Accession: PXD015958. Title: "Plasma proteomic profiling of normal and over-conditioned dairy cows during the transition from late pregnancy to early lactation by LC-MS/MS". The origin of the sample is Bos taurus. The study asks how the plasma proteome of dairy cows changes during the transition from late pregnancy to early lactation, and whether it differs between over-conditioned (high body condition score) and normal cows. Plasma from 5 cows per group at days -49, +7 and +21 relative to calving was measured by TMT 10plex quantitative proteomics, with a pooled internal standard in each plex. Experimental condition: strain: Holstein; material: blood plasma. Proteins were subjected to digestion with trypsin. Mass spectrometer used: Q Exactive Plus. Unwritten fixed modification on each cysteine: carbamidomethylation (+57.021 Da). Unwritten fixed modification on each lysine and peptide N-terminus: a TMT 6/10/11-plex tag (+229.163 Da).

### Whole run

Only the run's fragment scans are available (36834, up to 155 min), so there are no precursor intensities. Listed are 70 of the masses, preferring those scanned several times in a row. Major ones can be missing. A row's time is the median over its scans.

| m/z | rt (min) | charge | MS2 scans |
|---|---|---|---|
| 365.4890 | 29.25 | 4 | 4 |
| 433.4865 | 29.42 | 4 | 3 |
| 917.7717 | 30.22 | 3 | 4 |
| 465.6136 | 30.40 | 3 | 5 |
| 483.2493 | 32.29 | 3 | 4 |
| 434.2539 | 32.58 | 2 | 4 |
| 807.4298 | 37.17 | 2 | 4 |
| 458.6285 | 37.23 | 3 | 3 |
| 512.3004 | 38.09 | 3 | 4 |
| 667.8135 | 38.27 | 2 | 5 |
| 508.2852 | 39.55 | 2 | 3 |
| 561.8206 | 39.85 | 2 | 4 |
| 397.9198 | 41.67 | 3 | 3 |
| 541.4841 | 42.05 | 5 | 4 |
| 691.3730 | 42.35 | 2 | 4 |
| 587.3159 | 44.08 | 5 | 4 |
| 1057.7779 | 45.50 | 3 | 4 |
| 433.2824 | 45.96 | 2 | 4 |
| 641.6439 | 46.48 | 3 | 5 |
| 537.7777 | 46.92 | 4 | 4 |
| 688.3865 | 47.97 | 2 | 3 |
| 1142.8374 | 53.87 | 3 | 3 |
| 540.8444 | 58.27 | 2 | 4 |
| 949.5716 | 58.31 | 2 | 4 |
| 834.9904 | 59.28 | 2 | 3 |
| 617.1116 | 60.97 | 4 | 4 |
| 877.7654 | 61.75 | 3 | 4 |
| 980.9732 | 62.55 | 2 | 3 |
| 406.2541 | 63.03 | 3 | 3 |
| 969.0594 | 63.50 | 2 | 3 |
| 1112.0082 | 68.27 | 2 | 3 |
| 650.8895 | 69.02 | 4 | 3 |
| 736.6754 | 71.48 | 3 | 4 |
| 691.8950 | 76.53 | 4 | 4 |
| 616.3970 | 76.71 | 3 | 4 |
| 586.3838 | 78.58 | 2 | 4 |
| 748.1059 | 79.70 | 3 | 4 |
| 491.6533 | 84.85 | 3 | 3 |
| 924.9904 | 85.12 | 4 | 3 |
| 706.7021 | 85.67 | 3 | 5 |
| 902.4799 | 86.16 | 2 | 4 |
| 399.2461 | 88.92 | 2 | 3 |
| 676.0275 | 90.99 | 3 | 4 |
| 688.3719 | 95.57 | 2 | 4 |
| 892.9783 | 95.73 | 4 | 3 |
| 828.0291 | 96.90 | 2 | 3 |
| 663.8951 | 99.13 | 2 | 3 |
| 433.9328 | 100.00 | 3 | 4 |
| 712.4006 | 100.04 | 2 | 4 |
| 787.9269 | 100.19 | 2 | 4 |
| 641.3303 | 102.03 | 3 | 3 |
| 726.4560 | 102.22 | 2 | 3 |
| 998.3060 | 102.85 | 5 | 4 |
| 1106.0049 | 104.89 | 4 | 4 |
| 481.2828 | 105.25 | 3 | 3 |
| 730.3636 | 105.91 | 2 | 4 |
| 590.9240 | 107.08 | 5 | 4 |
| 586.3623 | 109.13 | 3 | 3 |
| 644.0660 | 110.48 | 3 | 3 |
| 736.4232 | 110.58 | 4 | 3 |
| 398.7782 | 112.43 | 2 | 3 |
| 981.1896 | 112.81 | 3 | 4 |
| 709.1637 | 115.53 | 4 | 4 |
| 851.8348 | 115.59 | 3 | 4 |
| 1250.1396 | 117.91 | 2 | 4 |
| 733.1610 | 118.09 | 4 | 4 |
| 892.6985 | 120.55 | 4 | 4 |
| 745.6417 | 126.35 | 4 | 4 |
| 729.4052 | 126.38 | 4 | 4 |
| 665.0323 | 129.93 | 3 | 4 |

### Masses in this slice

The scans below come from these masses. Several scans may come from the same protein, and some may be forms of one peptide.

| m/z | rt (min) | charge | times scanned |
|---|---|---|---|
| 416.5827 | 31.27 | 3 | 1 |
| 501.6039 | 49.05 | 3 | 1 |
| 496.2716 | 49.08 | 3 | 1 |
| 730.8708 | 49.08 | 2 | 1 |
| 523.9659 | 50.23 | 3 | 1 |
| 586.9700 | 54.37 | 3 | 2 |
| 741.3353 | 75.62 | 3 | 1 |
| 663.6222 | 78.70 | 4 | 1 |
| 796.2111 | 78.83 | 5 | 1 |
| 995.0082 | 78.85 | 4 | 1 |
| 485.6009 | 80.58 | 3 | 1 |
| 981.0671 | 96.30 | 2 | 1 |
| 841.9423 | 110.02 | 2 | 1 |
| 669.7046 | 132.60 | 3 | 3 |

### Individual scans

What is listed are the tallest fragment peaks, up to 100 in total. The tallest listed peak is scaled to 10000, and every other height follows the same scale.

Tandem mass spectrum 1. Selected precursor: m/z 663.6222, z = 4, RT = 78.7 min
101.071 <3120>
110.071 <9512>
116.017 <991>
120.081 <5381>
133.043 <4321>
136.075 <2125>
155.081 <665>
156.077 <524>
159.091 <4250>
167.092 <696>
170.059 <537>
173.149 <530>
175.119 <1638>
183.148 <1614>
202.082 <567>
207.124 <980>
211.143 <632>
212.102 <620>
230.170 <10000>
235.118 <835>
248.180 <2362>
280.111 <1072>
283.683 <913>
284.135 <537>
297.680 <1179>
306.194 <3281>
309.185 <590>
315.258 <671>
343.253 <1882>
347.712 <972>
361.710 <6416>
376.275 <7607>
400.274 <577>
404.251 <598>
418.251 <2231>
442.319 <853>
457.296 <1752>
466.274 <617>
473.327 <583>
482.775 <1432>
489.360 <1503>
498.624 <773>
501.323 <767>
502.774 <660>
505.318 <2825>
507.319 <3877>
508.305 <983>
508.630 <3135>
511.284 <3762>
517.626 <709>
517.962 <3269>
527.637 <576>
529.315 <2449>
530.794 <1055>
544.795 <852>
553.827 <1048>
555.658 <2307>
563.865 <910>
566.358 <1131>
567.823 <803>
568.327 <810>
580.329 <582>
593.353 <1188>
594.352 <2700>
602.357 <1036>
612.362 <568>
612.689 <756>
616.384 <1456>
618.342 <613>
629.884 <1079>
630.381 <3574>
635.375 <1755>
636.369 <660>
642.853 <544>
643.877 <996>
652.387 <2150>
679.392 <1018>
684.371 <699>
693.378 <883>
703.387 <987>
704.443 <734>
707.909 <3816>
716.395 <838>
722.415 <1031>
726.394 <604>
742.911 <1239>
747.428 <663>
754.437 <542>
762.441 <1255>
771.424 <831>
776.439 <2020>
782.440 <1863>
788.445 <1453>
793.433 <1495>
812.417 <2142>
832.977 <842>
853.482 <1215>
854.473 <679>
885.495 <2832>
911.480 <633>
Explained peaks: y1 175.119; y5 602.357; y6 788.445; y7 885.495; b1 343.253; b2 442.319; b5 716.395; b8++ 630.381; b10++ 747.428; b10+++ 498.624; b11+++ 527.637; y6-NH3 771.424; b11-NH3++ 782.440; a1 315.258; immonium Q 101.071; immonium H 110.071; immonium C(cam) 133.043; immonium W 159.091; tag ion 230.170
Best match: IVGGCVSKPHSWPWQVSLR
Match confidence: secure
Lower-ranked matches: none
Source protein: Plasminogen (PLG, P06868)
Probable co-eluting peptide: LNHQLEGLAFQMK/3 at m/z 663.04, with y1 376.275; b2 457.296; y2 507.319; b3 594.352; y3 635.375; b4 722.415; y5 853.482

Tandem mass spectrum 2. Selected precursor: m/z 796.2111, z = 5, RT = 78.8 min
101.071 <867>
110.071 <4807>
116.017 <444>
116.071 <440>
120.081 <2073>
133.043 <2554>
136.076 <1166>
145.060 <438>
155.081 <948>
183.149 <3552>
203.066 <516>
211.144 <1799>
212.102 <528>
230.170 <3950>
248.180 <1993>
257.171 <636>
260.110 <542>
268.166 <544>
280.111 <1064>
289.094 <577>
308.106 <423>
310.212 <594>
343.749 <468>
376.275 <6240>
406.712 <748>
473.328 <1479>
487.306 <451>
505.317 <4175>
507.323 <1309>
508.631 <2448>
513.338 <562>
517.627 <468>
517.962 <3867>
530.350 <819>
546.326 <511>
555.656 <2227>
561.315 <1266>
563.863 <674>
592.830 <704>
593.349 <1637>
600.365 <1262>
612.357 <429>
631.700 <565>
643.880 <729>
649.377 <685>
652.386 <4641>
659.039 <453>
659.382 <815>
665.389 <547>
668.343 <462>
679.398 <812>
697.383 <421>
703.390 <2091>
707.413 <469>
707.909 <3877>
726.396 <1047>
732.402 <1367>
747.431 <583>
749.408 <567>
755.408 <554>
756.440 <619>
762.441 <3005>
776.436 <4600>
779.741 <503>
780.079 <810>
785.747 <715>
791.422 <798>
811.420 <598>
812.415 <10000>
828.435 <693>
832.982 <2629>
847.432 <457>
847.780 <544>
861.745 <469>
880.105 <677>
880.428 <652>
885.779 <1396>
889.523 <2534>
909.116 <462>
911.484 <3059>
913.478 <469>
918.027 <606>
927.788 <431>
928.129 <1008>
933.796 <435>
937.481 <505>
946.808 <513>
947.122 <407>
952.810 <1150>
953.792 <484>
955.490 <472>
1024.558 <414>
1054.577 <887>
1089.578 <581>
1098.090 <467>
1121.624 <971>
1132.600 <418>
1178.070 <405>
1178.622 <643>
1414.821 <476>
Explained peaks: y1 376.275; y2 505.317; y3 652.386; y4 812.415; y4++ 406.712; y5 911.484; y6 1024.558; y7 1121.624; y7++ 561.315; b2++ 343.749; b5++ 507.323; b6++ 563.863; b7++ 643.880; b8++ 679.398; b9 1414.821; b9++ 707.909; b10++ 776.436; b10+++ 517.962; b11++ 832.982; b11+++ 555.656; b12++ 889.523; b12+++ 593.349; b13++ 918.027; b13+++ 612.357; b16++ 1054.577; b16+++ 703.390; b17++ 1098.090; b17+++ 732.402; b18+++ 785.747; b19+++ 828.435; b20+++ 847.432; b21+++ 885.779; b23+++ 933.796; b24+++ 952.810; y2-H2O 487.306; b17-NH3++ 1089.578; int(SG) 145.060; int(GP) 155.081; int(PL-CO) 183.149; int(DS) 203.066; int(PL) 211.144; int(GGP) 212.102; int(GPL) 268.166; int(CF-CO) 280.111; int(CQ) 289.094; int(CF) 308.106; int(PLV) 310.212; immonium Q 101.071; immonium H 110.071; immonium F 120.081; immonium C(cam) 133.043; tag ion 230.170
Best match: VKPTELCAGHLIGGTDSCQGDSGGPLVCFEK
Match confidence: secure
Lower-ranked matches: none
Source protein: Plasminogen (PLG, P06868)

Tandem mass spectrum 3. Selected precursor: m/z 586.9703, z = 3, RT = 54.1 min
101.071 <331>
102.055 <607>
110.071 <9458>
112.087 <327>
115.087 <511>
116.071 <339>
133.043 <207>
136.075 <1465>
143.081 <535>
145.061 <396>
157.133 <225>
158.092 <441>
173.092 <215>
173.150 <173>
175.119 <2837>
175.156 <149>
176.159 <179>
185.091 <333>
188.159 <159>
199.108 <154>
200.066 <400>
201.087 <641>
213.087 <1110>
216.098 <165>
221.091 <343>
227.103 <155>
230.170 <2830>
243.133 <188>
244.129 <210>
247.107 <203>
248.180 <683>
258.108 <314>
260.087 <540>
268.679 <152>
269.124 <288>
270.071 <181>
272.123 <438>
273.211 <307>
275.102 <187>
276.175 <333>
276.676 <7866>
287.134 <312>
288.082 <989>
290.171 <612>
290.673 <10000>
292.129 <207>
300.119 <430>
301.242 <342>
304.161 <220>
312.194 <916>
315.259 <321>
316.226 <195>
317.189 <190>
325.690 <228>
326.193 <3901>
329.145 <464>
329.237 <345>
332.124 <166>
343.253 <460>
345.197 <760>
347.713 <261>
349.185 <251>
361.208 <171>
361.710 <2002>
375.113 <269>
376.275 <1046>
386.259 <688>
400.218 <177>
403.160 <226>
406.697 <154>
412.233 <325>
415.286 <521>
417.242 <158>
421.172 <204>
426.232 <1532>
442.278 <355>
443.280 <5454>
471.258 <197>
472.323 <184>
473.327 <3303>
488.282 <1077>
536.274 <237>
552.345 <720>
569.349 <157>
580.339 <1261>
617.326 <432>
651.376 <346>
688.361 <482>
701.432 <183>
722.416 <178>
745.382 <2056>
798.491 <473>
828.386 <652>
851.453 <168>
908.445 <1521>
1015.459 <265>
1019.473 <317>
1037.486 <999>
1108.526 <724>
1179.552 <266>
Explained peaks: y1 175.119; y2 304.161; y3 417.242; y4 488.282; y5 617.326; y6 688.361; y7 745.382; y8 908.445; y9 1037.486; y10 1108.526; y11 1179.552; b1 329.237; b2 386.259; b3 443.280; b4 580.339; b4++ 290.673; b5 651.376; b5++ 326.193; b6 722.416; b6++ 361.710; b7 851.453; b7++ 426.232; b9++ 536.274; y1-NH3 158.092; y2-NH3 287.134; y3-NH3 400.218; y4-NH3 471.258; y9-H2O 1019.473; b5-H2O++ 317.189; a1 301.242; a3 415.286; a4 552.345; int(AA-CO) 115.087; int(AA) 143.081; int(AE-CO) 173.092; int(AE) 201.087; int(YG) 221.091; int(LE) 243.133; int(GAE) 258.108; int(AAE) 272.123; int(YGA) 292.129; int(GAEA) 329.145; int(AEYG) 421.172; immonium E 102.055; immonium H 110.071; immonium R-NH3 112.087; immonium Y 136.075; tag ion 230.170
Best match: VGGHAAEYGAEALER
Match confidence: secure
Lower-ranked matches: none
Source protein: Hemoglobin subunit alpha (HBA, P01966) (or a close relative)

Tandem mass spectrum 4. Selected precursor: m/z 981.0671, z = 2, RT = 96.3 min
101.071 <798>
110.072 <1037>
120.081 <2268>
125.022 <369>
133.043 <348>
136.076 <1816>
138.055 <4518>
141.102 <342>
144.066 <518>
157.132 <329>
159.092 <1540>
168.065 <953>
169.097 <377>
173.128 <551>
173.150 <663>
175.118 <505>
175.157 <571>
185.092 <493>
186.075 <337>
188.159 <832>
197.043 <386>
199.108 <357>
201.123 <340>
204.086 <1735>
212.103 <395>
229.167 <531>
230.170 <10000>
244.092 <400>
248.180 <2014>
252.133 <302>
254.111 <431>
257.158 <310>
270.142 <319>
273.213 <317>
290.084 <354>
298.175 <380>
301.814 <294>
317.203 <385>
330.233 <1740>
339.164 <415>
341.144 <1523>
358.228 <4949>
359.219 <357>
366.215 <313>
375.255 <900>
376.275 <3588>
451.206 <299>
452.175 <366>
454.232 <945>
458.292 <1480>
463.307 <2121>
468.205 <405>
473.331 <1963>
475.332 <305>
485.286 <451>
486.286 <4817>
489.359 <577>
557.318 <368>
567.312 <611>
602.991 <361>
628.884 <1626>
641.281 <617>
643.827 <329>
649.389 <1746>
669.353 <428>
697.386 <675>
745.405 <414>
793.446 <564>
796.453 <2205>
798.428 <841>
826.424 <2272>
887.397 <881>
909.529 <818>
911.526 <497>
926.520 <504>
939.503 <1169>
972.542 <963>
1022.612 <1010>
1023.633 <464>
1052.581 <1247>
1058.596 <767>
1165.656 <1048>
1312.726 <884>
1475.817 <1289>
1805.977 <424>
Explained peaks: y1 376.275; y2 463.307; y3 649.389; y4 796.453; y5 909.529; y6 1022.612; y10 1475.817; b1 358.228; b2 486.286; b4 697.386; b5 826.424; b6 939.503; b7 1052.581; b8 1165.656; b9 1312.726; y11-H2O++ 793.446; a1 330.233; a2 458.292; a5 798.428; p-NH3++ 972.542; int(PN) 212.103; int(NE) 244.092; int(PNE) 341.144; int(PNEI) 454.232; int(PNEIL) 567.312; immonium Q 101.071; immonium F 120.081; immonium W 159.092; tag ion 230.170
Best match: QQPNEILIFWSK
Match confidence: secure
Lower-ranked matches: none
Source protein: Pentraxin family member (CRP, C4T8B4)

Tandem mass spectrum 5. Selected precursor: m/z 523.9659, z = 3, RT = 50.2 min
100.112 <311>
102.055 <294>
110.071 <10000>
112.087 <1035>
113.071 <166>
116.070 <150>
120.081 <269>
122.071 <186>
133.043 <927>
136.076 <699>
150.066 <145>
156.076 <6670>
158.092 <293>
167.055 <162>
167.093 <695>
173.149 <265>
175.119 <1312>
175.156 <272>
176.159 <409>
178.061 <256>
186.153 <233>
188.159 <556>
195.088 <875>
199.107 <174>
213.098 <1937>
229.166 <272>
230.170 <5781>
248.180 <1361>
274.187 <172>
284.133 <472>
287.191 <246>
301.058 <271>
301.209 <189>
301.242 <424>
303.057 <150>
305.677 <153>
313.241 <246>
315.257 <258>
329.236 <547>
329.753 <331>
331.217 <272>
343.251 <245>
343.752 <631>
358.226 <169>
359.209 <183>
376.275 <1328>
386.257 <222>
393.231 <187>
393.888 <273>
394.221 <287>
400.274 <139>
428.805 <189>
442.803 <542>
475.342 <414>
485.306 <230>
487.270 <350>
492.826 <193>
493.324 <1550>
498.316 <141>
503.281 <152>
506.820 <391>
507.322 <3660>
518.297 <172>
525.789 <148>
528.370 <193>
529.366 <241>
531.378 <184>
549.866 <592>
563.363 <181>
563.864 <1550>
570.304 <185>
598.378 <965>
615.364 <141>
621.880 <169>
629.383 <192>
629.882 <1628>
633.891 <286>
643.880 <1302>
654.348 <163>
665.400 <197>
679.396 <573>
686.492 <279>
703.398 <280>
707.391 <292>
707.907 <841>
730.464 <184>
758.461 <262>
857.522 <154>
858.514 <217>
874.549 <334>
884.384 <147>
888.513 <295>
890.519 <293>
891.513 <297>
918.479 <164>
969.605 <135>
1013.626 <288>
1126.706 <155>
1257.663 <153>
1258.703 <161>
Against scan 2, the neutral mass is about 2407.14 Da lighter. The peaks in common include scan 2's b2++, b5++, b6++, b7++, b8++ and b9++.
Explained peaks: y1 156.076; y2 213.098; y3 284.133; y8 884.384; b1 329.236; b2 686.492; b2++ 343.752; b4++ 442.803; b5 1013.626; b5++ 507.322; b6 1126.706; b6++ 563.864; b7++ 643.880; b8++ 679.396; b9++ 707.907; y2-H2O 195.088; b5-H2O++ 498.316; a1 301.242; p-NH3+++ 518.297; int(PT) 199.107; immonium E 102.055; immonium H 110.071; immonium C(cam) 133.043; tag ion 230.170
Best match: VKPTELCAGH
Match confidence: secure
Lower-ranked matches: none
Source protein: Plasminogen (PLG, P06868)

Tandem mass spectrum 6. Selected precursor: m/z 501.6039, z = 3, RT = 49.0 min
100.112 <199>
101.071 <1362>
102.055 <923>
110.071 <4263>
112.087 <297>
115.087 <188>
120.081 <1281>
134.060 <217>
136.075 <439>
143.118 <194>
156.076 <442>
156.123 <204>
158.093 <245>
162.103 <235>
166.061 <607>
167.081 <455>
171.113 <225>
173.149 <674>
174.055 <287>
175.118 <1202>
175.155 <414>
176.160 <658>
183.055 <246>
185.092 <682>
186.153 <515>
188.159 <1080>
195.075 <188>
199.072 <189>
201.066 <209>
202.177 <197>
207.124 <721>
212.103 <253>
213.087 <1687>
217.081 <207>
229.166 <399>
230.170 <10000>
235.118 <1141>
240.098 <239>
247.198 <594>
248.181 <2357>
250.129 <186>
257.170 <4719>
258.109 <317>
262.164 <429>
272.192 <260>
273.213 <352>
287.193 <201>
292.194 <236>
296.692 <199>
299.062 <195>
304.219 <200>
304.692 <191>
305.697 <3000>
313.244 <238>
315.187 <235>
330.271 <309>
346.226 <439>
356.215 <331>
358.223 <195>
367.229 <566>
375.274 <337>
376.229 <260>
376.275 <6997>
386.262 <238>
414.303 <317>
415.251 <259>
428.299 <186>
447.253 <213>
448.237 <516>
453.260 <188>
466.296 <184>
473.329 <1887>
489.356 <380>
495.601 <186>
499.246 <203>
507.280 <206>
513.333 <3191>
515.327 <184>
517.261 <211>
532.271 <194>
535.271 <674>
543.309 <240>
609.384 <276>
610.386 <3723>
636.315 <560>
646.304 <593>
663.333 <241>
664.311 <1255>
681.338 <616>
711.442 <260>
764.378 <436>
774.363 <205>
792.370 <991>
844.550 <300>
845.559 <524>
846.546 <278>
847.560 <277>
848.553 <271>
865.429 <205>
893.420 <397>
Explained peaks: y1 376.275; y2 513.333; y2++ 257.170; y3 610.386; y3++ 305.697; b1 448.237; b2 535.271; b3 664.311; b4 792.370; b5 893.420; b2-H2O 517.261; b3-H2O 646.304; b4-H2O 774.363; a2 507.280; a3 636.315; a4 764.378; a5 865.429; p-H2O+++ 495.601; int(SE-H2O) 199.072; int(PH-CO) 207.124; int(SE) 217.081; int(PH) 235.118; int(EQ-H2O) 240.098; int(EQ) 258.109; immonium Q 101.071; immonium E 102.055; immonium H 110.071; tag ion 230.170
Best match: W[Dioxidation]SEQTPHK
Match confidence: probable
Lower-ranked matches: none
Source protein: Plasminogen (PLG, P06868)

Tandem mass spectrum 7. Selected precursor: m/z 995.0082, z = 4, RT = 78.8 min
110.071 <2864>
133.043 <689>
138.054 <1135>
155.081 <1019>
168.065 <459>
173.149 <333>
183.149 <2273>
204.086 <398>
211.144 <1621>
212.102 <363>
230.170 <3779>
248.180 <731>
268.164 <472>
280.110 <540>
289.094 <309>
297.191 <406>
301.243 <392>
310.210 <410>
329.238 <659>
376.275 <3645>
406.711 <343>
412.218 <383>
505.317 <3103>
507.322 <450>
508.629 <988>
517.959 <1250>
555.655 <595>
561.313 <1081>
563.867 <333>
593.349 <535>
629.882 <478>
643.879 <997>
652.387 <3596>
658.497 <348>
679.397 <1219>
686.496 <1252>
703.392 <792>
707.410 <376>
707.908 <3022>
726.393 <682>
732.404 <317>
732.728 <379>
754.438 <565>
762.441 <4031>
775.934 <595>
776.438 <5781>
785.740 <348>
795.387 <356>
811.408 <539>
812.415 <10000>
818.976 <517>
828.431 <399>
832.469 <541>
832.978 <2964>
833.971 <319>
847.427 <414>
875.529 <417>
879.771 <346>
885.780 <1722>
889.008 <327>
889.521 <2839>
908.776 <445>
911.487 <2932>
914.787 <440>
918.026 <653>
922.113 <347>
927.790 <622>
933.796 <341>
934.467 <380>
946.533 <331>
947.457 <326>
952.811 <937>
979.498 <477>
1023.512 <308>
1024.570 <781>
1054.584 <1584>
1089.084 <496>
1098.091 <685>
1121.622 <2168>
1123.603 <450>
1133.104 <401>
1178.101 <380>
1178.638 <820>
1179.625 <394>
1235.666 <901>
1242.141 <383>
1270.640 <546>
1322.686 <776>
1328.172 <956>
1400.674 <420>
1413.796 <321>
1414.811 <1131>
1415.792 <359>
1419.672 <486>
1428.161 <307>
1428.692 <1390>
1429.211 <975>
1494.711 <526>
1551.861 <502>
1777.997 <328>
Same neutral mass as scan 2, at another charge and at about the same time. The peaks in common include scan 2's y2, y3, y4, y4++, y5, y6, y7 and y7++.
Explained peaks: y1 376.275; y2 505.317; y3 652.387; y4 812.415; y4++ 406.711; y5 911.487; y6 1024.570; y7 1121.622; y7++ 561.313; y8 1178.638; y9 1235.666; y10 1322.686; b1 329.238; b2 686.496; b5++ 507.322; b6++ 563.867; b7++ 643.879; b8++ 679.397; b9 1414.811; b9++ 707.908; b10 1551.861; b10++ 776.438; b10+++ 517.959; b11++ 832.978; b11+++ 555.655; b12++ 889.521; b12+++ 593.349; b13++ 918.026; b14++ 946.533; b16++ 1054.584; b16+++ 703.392; b17++ 1098.091; b17+++ 732.404; b18++ 1178.101; b18+++ 785.740; b19++ 1242.141; b19+++ 828.431; b20++ 1270.640; b20+++ 847.427; b21++ 1328.172; b21+++ 885.780; b22+++ 914.787; b23+++ 933.796; b24++ 1428.692; b24+++ 952.811; y4-NH3 795.387; b17-H2O++ 1089.084; a1 301.243; a2 658.497; int(GP) 155.081; int(PL-CO) 183.149; int(PL) 211.144; int(GGP) 212.102; int(GPL) 268.164; int(CQ) 289.094; int(PLV) 310.210; immonium H 110.071; immonium C(cam) 133.043; tag ion 230.170
Best match: VKPTELCAGHLIGGTDSCQGDSGGPLVCFEK
Match confidence: secure
Lower-ranked matches: none
Source protein: Plasminogen (PLG, P06868)

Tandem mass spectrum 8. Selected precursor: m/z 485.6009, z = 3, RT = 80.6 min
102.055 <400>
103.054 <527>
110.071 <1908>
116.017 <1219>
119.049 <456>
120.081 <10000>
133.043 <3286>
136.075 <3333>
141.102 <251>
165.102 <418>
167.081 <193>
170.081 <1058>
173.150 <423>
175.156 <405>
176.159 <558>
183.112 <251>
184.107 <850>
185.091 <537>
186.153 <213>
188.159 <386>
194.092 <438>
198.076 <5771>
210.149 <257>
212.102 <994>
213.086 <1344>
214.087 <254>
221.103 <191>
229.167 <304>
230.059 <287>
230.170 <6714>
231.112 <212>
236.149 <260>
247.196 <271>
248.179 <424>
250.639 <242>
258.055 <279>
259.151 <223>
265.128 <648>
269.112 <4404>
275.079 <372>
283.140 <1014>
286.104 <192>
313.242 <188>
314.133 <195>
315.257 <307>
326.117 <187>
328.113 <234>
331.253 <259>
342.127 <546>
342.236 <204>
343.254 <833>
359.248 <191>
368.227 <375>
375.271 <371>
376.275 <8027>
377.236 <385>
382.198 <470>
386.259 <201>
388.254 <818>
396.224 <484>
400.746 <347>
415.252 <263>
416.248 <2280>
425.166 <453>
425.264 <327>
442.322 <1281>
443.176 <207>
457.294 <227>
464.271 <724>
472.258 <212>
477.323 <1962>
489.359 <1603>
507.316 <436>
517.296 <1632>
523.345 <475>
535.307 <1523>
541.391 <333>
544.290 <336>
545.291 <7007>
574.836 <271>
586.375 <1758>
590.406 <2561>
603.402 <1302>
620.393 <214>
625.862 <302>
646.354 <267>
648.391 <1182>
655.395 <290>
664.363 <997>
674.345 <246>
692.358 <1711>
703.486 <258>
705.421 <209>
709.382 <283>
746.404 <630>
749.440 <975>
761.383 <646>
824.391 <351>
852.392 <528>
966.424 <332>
Explained peaks: y1 376.275; y2 489.359; y3 603.402; b1 416.248; b2 545.291; b3 692.358; b4 852.392; b5 966.424; y1-NH3 359.248; y3-NH3 586.375; y4-NH3 746.404; b3-H2O 674.345; a1 388.254; a2 517.296; a3 664.363; a4 824.391; immonium E 102.055; immonium F 120.081; immonium C(cam) 133.043; tag ion 230.170
Best match: WEFCNLK
Match confidence: secure
Lower-ranked matches: none
Source protein: Plasminogen (PLG, P06868)

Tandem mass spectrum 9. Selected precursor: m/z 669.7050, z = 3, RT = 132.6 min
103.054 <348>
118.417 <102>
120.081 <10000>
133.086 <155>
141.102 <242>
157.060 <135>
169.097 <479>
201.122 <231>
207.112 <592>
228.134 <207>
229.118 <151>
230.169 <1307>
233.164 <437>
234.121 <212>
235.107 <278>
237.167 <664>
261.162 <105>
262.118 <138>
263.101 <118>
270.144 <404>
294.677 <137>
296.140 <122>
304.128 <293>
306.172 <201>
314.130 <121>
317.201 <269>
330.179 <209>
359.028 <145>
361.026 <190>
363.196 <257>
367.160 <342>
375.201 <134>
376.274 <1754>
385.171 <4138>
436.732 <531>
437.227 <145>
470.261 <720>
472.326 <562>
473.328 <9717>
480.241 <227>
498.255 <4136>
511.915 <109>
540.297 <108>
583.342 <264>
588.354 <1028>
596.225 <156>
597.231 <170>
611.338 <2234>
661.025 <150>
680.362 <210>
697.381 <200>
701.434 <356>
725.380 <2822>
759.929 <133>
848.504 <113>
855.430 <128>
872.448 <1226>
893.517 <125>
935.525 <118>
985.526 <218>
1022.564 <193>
Explained peaks: no ion series assigned
Best match: no peptide assigned

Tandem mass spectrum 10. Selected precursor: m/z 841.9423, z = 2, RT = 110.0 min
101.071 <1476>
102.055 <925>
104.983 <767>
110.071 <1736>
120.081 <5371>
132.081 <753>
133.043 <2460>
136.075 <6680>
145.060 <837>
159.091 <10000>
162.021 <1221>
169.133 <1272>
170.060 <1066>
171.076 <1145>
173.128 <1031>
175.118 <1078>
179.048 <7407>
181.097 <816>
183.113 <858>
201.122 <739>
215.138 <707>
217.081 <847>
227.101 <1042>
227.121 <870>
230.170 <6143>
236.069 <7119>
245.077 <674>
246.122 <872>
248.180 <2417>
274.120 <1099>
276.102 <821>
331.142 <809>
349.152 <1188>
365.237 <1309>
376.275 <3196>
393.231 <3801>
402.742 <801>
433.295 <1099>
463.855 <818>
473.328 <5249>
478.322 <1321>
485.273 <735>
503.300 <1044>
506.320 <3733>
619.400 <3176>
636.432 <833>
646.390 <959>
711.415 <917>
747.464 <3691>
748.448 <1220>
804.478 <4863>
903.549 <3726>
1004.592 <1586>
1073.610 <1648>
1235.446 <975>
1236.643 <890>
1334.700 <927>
Explained peaks: y1 179.048; y2 236.069; y3 349.152; b1 393.231; b2 506.320; b3 619.400; b4 747.464; b5 804.478; b6 903.549; b7 1004.592; y3-H2O 331.142; b8-H2O 1073.610; a1 365.237; a2 478.322; int(VT-CO) 173.128; int(VT-H2O) 183.113; int(VT) 201.122; int(SW-CO) 246.122; int(SW) 274.120; immonium Q 101.071; immonium C(cam) 133.043; immonium Y 136.075; immonium W 159.091; tag ion 230.170
Best match: YILQGVTSWGLGC
Match confidence: secure
Lower-ranked matches: none
Source protein: Plasminogen (PLG, P06868)

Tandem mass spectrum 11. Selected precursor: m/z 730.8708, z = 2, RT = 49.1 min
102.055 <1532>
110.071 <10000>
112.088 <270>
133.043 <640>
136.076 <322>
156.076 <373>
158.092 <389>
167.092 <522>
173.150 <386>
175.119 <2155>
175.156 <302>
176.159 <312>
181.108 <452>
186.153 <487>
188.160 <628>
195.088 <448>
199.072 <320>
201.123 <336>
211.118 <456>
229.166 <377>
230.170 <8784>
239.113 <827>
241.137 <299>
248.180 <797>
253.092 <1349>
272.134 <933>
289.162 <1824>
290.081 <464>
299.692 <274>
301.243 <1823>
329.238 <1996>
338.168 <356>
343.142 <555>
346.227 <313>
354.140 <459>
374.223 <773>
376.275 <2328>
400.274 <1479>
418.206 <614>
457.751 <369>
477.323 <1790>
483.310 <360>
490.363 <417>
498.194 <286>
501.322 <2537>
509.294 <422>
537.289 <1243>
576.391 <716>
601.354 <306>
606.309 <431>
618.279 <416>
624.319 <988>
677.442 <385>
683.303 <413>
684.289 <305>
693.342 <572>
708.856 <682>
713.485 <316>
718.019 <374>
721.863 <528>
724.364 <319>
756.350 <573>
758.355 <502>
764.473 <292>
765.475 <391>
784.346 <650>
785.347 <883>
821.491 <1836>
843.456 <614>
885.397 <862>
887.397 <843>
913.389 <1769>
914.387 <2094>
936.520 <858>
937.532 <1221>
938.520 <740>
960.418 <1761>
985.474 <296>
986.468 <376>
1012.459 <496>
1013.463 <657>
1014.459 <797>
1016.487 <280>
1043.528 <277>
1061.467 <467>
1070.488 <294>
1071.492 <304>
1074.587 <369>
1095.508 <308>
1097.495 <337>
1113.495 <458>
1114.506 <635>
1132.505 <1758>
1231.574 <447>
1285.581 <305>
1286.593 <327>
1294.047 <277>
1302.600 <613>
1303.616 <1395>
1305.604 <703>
Explained peaks: y1 175.119; y2 289.162; y3 418.206; y5 618.279; y8 960.418; y9 1061.467; y10 1132.505; b1 329.238; b2 400.274; b3 501.322; b6 843.456; b8 1043.528; y1-NH3 158.092; y2-NH3 272.134; b3-H2O 483.310; a1 301.243; p-H2O++ 721.863; int(PMN) 343.142; immonium E 102.055; immonium R-NH3 112.088; tag ion 230.170
Best match: VATPMNAEENR
Match confidence: secure
Lower-ranked matches: none
Source protein: Mannose-binding protein C (MBL, O02659)

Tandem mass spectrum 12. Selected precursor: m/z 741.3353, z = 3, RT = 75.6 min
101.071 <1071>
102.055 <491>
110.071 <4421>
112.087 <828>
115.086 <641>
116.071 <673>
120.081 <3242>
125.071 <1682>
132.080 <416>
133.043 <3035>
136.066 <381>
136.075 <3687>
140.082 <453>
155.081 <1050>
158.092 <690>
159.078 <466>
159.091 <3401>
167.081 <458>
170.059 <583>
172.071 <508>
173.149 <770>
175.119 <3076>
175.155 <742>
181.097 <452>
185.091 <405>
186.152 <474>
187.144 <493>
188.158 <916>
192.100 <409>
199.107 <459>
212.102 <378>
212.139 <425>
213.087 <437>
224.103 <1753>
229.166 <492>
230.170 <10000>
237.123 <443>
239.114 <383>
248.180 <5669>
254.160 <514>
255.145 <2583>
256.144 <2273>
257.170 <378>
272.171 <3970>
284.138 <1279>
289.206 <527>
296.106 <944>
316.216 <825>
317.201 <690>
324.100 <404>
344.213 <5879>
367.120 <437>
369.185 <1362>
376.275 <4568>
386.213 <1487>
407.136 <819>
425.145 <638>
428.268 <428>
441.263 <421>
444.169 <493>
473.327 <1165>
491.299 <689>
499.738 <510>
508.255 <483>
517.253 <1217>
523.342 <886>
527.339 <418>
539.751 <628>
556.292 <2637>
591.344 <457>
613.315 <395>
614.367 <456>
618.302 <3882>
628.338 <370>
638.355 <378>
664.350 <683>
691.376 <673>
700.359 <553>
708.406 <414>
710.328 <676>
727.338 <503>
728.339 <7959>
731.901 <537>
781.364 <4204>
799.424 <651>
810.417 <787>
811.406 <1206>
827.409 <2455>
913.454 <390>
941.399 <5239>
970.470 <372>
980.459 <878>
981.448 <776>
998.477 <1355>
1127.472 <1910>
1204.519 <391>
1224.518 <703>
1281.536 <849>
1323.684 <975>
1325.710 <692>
Explained peaks: y1 175.119; y2 272.171; y3 386.213; y4 517.253; y5 618.302; y6 781.364; y7 941.399; y8 1127.472; y9 1224.518; y10 1281.536; b1 344.213; b2 441.263; b3 556.292; b4 613.315; b5 728.339; b6 827.409; b8 998.477; y1-NH3 158.092; y2-H2O 254.160; y2-NH3 255.145; y3-NH3 369.185; b5-H2O 710.328; b8-H2O 980.459; b8-NH3 981.448; a1 316.216; a8 970.470; int(GP) 155.081; int(NG) 172.071; int(PD-CO) 185.091; int(NP) 212.102; int(PD) 213.087; int(PW-CO) 256.144; int(PW) 284.138; int(CY-CO) 296.106; int(CY) 324.100; int(CYT-H2O) 407.136; int(CYT) 425.145; int(PWC) 444.169; immonium R-NH3 112.087; immonium C(cam) 133.043; immonium Y 136.075; immonium W 159.091; tag ion 230.170
Best match: NPDGDVNGPWCYTMNPR
Match confidence: secure
Lower-ranked matches: none
Source protein: Plasminogen (PLG, P06868)

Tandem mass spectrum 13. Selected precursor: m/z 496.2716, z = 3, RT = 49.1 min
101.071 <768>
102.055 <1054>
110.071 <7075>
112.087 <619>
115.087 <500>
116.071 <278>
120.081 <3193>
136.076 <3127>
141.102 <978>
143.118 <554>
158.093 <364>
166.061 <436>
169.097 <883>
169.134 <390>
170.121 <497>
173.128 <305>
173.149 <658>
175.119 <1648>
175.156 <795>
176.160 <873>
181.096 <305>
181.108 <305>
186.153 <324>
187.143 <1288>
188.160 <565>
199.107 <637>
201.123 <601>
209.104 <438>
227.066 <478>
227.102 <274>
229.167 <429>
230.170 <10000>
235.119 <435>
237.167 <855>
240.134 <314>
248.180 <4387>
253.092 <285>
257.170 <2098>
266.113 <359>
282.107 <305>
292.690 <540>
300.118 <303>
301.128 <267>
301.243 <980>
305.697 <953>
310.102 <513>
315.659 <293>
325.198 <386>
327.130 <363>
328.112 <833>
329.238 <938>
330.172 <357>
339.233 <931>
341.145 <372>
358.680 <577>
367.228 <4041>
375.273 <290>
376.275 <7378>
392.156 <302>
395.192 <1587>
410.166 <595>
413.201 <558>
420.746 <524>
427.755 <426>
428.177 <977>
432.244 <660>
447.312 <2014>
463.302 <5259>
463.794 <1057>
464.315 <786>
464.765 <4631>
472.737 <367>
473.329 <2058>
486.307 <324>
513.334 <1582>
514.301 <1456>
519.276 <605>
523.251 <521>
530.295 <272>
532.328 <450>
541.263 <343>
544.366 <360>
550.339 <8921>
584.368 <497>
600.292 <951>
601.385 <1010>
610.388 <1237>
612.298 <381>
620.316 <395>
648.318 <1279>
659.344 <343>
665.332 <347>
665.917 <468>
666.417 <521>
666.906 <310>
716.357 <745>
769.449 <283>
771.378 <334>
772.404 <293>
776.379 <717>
Against scan 6, this peptide measures about 16.00 Da lighter. Shared peaks include scan 6's y1, y2, y2++, y3 and y3++. Moved by the same mass: scan 6's b1 to 432.244, b2 to 519.276, b3 to 648.318, b4 to 776.379.
Explained peaks: y1 376.275; y2 513.334; y2++ 257.170; y3 610.388; y3++ 305.697; b1 432.244; b2 519.276; b3 648.318; b4 776.379; immonium Q 101.071; immonium E 102.055; immonium H 110.071; tag ion 230.170
Best match: W[Oxidation]SEQTPHK
Match confidence: probable
Lower-ranked matches: none
Source protein: Plasminogen (PLG, P06868)

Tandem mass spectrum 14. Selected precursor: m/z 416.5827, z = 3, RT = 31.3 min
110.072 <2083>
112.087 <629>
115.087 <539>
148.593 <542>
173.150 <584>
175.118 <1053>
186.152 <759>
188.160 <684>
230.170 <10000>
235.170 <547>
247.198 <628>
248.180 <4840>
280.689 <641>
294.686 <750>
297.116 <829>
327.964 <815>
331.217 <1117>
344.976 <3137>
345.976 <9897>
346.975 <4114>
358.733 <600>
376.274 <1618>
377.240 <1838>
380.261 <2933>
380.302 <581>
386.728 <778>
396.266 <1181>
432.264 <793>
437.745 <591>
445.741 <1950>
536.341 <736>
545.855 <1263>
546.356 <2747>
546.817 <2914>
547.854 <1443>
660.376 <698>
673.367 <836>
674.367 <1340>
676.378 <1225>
Explained peaks: no ion series assigned
Best match: no reliable match

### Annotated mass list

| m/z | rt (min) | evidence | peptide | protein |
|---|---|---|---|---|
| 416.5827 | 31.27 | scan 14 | unassigned | - |
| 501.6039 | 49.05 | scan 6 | W[Dioxidation]SEQTPHK | PLG |
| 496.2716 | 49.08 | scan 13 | W[Oxidation]SEQTPHK | PLG |
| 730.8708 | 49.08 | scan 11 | VATPMNAEENR | MBL |
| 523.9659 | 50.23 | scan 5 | VKPTELCAGH | PLG |
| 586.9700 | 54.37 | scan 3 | VGGHAAEYGAEALER | HBA (or a close relative) |
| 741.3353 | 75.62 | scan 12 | NPDGDVNGPWCYTMNPR | PLG |
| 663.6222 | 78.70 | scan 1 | IVGGCVSKPHSWPWQVSLR | PLG |
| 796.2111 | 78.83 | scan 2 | VKPTELCAGHLIGGTDSCQGDSGGPLVCFEK | PLG |
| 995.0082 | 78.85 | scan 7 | VKPTELCAGHLIGGTDSCQGDSGGPLVCFEK | PLG |
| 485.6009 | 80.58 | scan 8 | WEFCNLK | PLG |
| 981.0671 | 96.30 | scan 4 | QQPNEILIFWSK | CRP |
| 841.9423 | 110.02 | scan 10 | YILQGVTSWGLGC | PLG |
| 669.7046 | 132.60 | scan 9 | unassigned | - |

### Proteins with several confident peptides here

- Scans 1, 2, 5, 6, 7, 8, 10, 12 and 13: 7 peptides of Plasminogen (PLG, P06868). These scans cover residues 306-313, 453-459, 537-553, 584-602, 741-771 and 774-786 of its 812 residues.